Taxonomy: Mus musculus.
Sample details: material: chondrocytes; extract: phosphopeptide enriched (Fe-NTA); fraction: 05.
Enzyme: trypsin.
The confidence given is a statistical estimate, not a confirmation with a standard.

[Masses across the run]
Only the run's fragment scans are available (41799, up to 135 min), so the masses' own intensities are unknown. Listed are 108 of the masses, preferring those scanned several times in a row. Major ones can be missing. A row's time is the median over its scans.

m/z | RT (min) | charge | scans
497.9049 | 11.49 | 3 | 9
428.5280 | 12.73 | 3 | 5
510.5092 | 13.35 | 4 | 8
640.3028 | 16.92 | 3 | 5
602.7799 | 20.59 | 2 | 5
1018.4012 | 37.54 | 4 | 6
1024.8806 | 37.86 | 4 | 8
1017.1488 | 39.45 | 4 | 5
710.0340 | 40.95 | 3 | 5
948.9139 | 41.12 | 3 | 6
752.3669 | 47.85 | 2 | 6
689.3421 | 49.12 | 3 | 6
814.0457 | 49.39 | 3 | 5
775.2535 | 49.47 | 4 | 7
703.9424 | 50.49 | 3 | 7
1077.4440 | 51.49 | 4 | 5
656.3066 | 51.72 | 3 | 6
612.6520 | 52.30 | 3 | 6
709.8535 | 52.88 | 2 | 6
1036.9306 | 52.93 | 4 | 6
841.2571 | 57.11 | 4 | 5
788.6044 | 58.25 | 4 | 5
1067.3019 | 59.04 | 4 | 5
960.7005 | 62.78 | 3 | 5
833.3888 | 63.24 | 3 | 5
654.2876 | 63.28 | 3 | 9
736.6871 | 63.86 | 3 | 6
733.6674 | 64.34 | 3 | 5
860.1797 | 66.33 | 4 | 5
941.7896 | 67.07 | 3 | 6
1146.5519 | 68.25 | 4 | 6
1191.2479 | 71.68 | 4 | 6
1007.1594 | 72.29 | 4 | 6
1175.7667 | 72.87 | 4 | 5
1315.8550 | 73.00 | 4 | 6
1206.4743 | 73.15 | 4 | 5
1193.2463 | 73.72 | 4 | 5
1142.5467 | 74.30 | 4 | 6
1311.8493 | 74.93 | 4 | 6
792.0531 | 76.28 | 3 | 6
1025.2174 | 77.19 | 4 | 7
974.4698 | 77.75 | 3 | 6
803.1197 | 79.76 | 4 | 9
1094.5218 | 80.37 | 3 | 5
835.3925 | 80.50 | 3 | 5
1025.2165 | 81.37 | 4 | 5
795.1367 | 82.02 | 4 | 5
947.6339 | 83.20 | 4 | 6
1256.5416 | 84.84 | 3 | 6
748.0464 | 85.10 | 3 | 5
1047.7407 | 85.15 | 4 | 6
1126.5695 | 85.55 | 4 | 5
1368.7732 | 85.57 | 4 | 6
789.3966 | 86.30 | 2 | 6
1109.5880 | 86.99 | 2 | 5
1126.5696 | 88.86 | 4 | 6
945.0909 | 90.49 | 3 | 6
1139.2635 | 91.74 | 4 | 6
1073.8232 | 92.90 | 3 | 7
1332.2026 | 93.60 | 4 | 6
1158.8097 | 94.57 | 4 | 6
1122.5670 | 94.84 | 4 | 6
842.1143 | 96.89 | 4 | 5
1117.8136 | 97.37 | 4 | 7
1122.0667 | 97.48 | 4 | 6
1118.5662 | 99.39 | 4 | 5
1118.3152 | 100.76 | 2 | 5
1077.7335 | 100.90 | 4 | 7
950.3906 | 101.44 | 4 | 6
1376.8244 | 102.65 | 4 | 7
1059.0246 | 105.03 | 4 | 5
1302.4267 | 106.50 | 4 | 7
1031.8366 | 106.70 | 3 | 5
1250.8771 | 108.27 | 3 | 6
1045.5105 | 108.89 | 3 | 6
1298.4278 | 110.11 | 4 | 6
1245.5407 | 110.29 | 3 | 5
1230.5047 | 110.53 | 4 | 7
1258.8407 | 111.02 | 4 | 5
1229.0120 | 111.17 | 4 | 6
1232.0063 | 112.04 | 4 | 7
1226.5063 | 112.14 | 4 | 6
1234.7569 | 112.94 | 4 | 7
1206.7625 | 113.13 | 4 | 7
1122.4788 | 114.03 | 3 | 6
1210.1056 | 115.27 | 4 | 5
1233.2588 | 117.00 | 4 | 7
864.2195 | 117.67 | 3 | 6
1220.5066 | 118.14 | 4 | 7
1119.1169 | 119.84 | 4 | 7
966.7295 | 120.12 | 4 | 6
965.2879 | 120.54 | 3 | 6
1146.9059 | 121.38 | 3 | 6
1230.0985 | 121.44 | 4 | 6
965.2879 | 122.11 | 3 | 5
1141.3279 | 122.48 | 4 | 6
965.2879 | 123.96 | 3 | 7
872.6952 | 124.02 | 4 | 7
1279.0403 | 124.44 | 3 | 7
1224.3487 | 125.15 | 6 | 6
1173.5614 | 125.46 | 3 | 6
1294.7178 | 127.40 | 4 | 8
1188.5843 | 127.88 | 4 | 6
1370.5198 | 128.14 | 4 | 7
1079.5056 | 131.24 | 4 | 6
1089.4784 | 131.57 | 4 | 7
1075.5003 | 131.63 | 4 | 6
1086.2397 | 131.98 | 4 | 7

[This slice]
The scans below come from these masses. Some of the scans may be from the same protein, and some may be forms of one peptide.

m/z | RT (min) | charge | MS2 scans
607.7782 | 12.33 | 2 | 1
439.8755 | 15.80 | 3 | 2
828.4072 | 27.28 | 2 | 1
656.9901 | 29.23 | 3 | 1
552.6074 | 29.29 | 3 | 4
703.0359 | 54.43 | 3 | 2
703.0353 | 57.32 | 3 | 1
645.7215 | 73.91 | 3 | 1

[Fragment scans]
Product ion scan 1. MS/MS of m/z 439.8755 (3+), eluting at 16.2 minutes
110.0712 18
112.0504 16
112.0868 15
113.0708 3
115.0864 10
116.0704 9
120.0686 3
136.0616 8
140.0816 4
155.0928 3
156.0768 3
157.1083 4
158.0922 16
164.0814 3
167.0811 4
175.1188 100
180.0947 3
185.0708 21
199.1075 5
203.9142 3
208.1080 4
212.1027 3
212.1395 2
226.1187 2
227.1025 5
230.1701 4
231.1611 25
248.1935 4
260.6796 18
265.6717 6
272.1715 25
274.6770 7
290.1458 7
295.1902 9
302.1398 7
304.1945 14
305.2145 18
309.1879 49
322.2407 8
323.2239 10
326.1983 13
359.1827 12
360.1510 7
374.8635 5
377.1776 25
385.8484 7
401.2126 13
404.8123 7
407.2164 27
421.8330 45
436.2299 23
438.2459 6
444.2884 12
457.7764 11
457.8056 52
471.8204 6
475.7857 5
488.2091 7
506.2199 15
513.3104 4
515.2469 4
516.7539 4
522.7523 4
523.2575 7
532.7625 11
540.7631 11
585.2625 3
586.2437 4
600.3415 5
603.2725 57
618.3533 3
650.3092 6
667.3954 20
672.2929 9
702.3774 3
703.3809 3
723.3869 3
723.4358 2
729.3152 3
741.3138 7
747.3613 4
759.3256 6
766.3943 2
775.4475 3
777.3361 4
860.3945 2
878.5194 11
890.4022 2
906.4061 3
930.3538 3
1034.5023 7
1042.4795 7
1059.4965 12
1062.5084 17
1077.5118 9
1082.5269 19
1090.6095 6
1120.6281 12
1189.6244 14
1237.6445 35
Peptide call: [TMTpro]-RSS[Phospho]PESDR, 95%
Protein: Zinc finger CCCH domain-containing protein 13 (Zc3h13, E9Q784)
Annotated peaks:
- 175.1188: y1
- 290.1458: y2
- 377.1776: y3
- 506.2199: y4
- 603.2725: y5
- 302.1398: y5++
- 231.1611: b1++
- 274.6770: b2++
- 157.1083: y1-H2O
- 158.0922: y1-NH3
- 360.1510: y3-NH3
- 488.2091: y4-H2O
- 585.2625: y5-H2O
- 586.2437: y5-NH3
- 672.2929: y6-H3PO4
- 759.3256: y7-H3PO4
- 265.6717: b2-H2O++
- 309.1879: b3-H3PO4++
- 407.2164: parent-H3PO4+++
- 112.0868: immonium R-NH3
- 305.2145: cleaved tag

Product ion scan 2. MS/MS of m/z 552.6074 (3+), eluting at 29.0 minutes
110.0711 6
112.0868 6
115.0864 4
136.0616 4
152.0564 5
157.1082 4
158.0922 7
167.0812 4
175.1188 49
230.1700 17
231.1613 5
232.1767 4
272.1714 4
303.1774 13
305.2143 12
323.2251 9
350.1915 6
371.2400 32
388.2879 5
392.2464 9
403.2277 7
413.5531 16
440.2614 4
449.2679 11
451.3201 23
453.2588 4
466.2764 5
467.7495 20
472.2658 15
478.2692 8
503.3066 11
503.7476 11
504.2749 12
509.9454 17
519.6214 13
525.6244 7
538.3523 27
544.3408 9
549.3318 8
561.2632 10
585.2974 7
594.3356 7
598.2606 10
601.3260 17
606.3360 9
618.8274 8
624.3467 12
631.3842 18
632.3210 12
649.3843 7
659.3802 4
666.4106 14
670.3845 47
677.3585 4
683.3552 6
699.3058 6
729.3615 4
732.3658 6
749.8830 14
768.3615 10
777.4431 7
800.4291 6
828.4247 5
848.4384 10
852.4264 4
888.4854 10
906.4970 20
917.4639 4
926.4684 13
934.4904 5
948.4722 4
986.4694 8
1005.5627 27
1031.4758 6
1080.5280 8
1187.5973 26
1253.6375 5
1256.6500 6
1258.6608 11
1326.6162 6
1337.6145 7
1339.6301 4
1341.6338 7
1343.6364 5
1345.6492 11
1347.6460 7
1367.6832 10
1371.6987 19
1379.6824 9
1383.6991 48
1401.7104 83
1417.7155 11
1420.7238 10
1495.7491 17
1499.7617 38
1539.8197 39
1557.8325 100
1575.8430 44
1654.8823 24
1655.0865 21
Peptide call: [TMTpro]-RNTEEPSS[Phospho]PVR, 80%; alternatively [TMTpro]-RNTEEPS[Phospho]SPVR, 15%
The fragments leave the site open.
Protein: Zinc finger CCCH domain-containing protein 13 (Zc3h13, E9Q784)
Annotated peaks under the best match:
- 175.1188: y1
- 371.2400: y3
- 231.1613: b1++
- 403.2277: b4++
- 934.4904: b5
- 467.7495: b5++
- 157.1082: y1-H2O
- 158.0922: y1-NH3
- 440.2614: y4-H3PO4
- 624.3467: y6-H3PO4
- 659.3802: b3-NH3
- 917.4639: b5-NH3
- 1187.5973: b8-H3PO4
- 906.4970: a5
- 112.0868: immonium R-NH3
- 305.2143: cleaved tag

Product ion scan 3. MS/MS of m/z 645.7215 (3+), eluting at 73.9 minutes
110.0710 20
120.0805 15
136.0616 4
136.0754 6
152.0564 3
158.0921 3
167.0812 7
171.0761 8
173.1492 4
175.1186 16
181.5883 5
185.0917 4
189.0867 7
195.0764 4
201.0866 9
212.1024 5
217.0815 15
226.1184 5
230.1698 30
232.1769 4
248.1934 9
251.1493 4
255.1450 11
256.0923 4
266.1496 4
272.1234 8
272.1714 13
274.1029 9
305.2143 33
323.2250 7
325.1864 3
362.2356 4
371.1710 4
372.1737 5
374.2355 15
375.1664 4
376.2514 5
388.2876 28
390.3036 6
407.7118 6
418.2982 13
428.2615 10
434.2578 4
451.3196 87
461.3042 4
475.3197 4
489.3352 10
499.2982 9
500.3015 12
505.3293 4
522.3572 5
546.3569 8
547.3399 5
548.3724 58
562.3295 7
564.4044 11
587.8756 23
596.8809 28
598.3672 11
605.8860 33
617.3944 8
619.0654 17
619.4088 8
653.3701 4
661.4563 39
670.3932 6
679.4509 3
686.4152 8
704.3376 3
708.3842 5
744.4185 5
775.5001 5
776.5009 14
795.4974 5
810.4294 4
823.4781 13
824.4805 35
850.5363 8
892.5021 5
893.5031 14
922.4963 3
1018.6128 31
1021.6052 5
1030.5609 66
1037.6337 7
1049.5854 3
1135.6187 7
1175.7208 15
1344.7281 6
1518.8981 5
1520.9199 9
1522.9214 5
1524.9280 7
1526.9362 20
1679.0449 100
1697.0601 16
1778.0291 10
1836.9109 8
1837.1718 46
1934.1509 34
Peptide call: [TMTpro]-ALGS[Phospho]K[TMTpro]EIPK[TMTpro], 65%
Protein: Replication factor C subunit 1 (Rfc1, P35601), if the peptide is right
Annotated peaks:
- 451.3196: y1
- 548.3724: y2
- 661.4563: y3
- 376.2514: b1
- 489.3352: b2
- 546.3569: b3
- 305.2143: cleaved tag

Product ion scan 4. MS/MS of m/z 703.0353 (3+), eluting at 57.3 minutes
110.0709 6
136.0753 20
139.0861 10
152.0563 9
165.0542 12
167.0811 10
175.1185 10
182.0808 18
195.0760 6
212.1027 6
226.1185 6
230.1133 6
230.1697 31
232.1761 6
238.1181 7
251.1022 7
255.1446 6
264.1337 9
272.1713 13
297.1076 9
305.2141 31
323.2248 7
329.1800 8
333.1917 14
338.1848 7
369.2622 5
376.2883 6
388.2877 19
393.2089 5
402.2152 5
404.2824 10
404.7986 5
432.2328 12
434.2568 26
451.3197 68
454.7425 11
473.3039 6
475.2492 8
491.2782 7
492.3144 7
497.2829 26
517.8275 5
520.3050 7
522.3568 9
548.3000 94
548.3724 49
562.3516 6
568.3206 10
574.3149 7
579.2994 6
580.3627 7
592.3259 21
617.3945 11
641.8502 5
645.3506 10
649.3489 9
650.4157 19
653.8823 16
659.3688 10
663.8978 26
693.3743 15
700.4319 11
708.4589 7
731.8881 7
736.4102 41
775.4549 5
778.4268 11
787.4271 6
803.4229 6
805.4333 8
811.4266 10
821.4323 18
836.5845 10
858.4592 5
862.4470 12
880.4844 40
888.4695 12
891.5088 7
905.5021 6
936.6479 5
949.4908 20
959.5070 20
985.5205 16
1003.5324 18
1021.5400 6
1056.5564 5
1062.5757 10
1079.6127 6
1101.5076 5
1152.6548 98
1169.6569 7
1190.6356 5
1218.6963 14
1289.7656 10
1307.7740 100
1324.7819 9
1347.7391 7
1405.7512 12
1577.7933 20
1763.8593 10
Peptide call: [TMTpro]-EGTTQQLQTTS[Phospho]PK[TMTpro], 85%; alternatively [TMTpro]-EGTTQQLQTT[Phospho]SPK[TMTpro], 5%
The fragments leave the site open.
Protein: RNA-binding protein 26 (Rbm26, Q6NZN0)
Annotated peaks under the best match:
- 451.3197: y1
- 548.3724: y2
- 434.2568: b1
- 491.2782: b2
- 592.3259: b3
- 693.3743: b4
- 821.4323: b5
- 949.4908: b6
- 1062.5757: b7
- 1190.6356: b8
- 617.3945: y3-H3PO4
- 574.3149: b3-H2O
- 803.4229: b5-H2O
- 305.2141: cleaved tag

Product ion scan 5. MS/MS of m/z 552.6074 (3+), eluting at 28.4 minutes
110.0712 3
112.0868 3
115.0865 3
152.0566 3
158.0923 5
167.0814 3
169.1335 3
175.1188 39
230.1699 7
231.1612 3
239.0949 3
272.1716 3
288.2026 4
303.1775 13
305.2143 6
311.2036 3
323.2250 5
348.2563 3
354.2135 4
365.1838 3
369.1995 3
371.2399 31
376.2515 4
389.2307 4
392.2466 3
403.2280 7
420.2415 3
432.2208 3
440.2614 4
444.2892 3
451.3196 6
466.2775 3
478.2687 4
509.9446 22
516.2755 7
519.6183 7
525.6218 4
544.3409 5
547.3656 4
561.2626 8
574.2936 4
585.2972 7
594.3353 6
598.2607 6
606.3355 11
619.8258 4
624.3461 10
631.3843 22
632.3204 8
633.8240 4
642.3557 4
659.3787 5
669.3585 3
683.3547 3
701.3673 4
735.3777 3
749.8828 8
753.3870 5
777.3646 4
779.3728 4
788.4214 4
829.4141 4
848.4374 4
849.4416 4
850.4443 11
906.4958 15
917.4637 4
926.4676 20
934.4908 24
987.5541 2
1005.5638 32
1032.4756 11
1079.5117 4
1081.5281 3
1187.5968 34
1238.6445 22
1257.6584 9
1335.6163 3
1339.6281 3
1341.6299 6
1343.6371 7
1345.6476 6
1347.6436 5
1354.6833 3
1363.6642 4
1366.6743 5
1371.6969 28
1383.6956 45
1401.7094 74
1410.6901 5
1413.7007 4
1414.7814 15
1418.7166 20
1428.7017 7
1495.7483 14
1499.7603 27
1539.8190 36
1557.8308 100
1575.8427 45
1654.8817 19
Peptide call: [TMTpro]-RNTEEPSS[Phospho]PVR, 75%; alternatively [TMTpro]-RNTEEPS[Phospho]SPVR, 25%
The fragments leave the site open.
Protein: Zinc finger CCCH domain-containing protein 13 (Zc3h13, E9Q784)
Annotated peaks under the best match:
- 175.1188: y1
- 371.2399: y3
- 231.1612: b1++
- 403.2280: b4++
- 934.4908: b5
- 516.2755: b6++
- 158.0923: y1-NH3
- 354.2135: y3-NH3
- 440.2614: y4-H3PO4
- 624.3461: y6-H3PO4
- 753.3870: y7-H3PO4
- 659.3787: b3-NH3
- 788.4214: b4-NH3
- 917.4637: b5-NH3
- 1187.5968: b8-H3PO4
- 547.3656: a2
- 906.4958: a5
- 112.0868: immonium R-NH3
- 305.2143: cleaved tag

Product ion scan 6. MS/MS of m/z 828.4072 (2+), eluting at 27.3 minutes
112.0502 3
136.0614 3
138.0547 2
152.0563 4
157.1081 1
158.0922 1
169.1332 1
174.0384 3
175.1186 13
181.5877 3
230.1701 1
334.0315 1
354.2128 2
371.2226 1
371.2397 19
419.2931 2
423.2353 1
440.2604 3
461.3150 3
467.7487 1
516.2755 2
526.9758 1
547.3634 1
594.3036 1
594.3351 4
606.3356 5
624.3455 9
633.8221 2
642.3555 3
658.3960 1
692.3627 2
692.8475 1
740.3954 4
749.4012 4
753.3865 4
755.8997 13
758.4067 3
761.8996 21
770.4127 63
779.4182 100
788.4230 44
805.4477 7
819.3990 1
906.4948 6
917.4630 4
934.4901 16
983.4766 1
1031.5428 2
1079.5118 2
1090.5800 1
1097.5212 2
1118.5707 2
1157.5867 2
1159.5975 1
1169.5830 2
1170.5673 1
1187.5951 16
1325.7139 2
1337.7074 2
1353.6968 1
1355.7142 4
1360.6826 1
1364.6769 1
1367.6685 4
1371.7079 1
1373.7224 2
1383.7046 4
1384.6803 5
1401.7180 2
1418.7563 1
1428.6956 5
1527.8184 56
Peptide call: [TMTpro]-RNTEEPSS[Phospho]PVR, 99%
Protein: Zinc finger CCCH domain-containing protein 13 (Zc3h13, E9Q784)
Annotated peaks:
- 175.1186: y1
- 371.2397: y3
- 461.3150: b1
- 805.4477: b4
- 934.4901: b5
- 467.7487: b5++
- 1031.5428: b6
- 516.2755: b6++
- 1118.5707: b7
- 157.1081: y1-H2O
- 158.0922: y1-NH3
- 354.2128: y3-NH3
- 440.2604: y4-H3PO4
- 624.3455: y6-H3PO4
- 753.3865: y7-H3PO4
- 983.4766: y9-H3PO4
- 1097.5212: y10-H3PO4
- 658.3960: b3-H2O
- 788.4230: b4-NH3
- 917.4630: b5-NH3
- 1187.5951: b8-H3PO4
- 594.3036: b8-H3PO4++
- 1383.7046: b10-H3PO4
- 692.3627: b10-H3PO4++
- 547.3634: a2
- 906.4948: a5
- 1090.5800: a7
- 779.4182: parent-H3PO4++
- 819.3990: parent-H2O++

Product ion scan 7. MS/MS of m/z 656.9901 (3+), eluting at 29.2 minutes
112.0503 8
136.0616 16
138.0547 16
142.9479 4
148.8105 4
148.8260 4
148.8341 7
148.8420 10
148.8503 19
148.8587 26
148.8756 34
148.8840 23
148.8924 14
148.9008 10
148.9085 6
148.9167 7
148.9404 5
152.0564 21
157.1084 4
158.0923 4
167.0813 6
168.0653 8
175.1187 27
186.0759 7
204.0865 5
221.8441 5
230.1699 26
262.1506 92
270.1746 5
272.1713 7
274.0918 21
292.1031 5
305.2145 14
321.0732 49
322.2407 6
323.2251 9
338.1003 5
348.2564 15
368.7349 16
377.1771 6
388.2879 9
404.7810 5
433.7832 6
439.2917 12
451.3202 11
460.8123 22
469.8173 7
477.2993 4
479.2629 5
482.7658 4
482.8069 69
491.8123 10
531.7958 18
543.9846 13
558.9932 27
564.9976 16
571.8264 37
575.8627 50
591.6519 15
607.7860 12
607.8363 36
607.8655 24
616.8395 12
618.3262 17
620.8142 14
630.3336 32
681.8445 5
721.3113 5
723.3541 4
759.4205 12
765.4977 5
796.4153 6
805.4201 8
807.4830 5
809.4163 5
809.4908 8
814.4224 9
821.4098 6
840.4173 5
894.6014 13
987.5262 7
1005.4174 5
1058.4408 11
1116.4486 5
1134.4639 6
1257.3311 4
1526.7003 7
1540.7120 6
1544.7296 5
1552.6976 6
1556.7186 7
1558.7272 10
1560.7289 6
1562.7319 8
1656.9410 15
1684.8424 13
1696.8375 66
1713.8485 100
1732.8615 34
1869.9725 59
Peptide call: [TMTpro]-K[TMTpro]ESS[Phospho]QNTEDSR, 85%; alternatively [TMTpro]-K[TMTpro]ES[Phospho]SQNTEDSR, 5%
The fragments leave the site open.
Protein: Replication factor C subunit 1 (Rfc1, P35601)
Annotated peaks under the best match:
- 175.1187: y1
- 262.1506: y2
- 377.1771: y3
- 721.3113: y6
- 433.7832: b2++
- 477.2993: b3++
- 681.8445: b6++
- 157.1084: y1-H2O
- 158.0923: y1-NH3
- 1005.4174: y9-H3PO4
- 1134.4639: y10-H3PO4
- 805.4201: b9-H3PO4++
- 305.2145: cleaved tag

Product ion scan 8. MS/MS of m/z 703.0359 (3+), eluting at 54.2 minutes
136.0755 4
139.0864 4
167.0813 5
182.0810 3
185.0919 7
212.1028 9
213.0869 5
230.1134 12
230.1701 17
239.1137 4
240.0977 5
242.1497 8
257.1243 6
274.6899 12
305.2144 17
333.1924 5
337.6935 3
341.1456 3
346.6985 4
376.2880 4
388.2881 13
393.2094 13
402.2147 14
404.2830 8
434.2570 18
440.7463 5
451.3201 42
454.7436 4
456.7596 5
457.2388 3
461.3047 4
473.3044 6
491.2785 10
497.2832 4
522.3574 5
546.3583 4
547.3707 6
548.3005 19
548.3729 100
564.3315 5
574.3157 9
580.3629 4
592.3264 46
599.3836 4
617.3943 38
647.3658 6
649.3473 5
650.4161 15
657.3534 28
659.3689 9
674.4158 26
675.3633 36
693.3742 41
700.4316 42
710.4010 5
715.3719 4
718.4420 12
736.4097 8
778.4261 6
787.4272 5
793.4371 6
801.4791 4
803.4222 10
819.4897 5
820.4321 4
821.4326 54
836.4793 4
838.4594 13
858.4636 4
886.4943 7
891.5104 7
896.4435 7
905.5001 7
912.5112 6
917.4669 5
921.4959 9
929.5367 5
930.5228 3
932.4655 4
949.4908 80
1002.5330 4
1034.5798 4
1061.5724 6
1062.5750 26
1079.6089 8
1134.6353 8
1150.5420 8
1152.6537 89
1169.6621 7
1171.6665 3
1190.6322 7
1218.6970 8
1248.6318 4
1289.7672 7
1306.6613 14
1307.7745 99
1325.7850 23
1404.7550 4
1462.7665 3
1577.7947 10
The same precursor as scan 4, but 3 min earlier. Shared peaks include that scan's b3, b4, b5, b6, b7, b8, y1 and y2.
Peptide call: [TMTpro]-EGTTQQLQTTS[Phospho]PK[TMTpro], 99%
Protein: RNA-binding protein 26 (Rbm26, Q6NZN0)
Annotated peaks:
- 451.3201: y1
- 548.3729: y2
- 274.6899: y2++
- 715.3719: y3
- 917.4669: y5
- 434.2570: b1
- 491.2785: b2
- 592.3264: b3
- 693.3742: b4
- 821.4326: b5
- 949.4908: b6
- 1062.5750: b7
- 1190.6322: b8
- 617.3943: y3-H3PO4
- 718.4420: y4-H3PO4
- 819.4897: y5-H3PO4
- 574.3157: b3-H2O
- 675.3633: b4-H2O
- 803.4222: b5-H2O
- 932.4655: b6-NH3
- 564.3315: a3
- 793.4371: a5
- 921.4959: a6
- 1034.5798: a7
- 212.1028: TQ-H2O internal
- 230.1134: TQ internal
- 242.1497: QL internal
- 257.1243: QQ internal
- 305.2144: cleaved tag

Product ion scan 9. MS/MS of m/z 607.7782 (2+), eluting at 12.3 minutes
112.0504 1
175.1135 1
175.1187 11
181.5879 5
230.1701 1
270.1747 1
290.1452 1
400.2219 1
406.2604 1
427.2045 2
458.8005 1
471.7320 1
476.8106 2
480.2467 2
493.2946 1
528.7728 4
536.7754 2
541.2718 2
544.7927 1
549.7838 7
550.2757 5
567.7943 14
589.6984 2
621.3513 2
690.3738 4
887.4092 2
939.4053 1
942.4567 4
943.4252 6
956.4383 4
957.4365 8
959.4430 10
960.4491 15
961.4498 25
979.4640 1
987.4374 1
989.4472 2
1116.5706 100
Peptide call: [TMTpro]-TSQS[Phospho]HDR, 90%
Protein: Zinc finger CCCH domain-containing protein 13 (Zc3h13, E9Q784)
Annotated peaks:
- 175.1187: y1
- 290.1452: y2
- 427.2045: y3
- 406.2604: b1
- 493.2946: b2
- 621.3513: b3
- 690.3738: b4-H3PO4
- 942.4567: b6-H3PO4
- 471.7320: b6-H3PO4++

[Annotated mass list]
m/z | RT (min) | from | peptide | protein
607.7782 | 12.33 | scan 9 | [TMTpro]-TSQS[Phospho]HDR | Zc3h13
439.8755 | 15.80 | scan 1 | [TMTpro]-RSS[Phospho]PESDR | Zc3h13
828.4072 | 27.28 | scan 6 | [TMTpro]-RNTEEPSS[Phospho]PVR | Zc3h13
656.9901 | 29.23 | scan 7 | [TMTpro]-K[TMTpro]ESS[Phospho]QNTEDSR (site uncertain) | Rfc1
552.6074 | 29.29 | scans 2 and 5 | [TMTpro]-RNTEEPSS[Phospho]PVR (site uncertain) | Zc3h13
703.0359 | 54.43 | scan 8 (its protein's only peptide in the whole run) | [TMTpro]-EGTTQQLQTTS[Phospho]PK[TMTpro] | Rbm26 (rests on one peptide)
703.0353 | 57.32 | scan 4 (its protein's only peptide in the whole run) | [TMTpro]-EGTTQQLQTTS[Phospho]PK[TMTpro] (site uncertain) | Rbm26 (rests on one peptide)
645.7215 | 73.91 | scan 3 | [TMTpro]-ALGS[Phospho]K[TMTpro]EIPK[TMTpro] (uncertain) | Rfc1, if the peptide is right

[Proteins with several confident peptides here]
- Scans 1, 2, 5, 6 and 9: 3 peptides of Zinc finger CCCH domain-containing protein 13 (Zc3h13, E9Q784). These scans cover residues 103-113, 405-411 and 1342-1349 of its 1729 residues.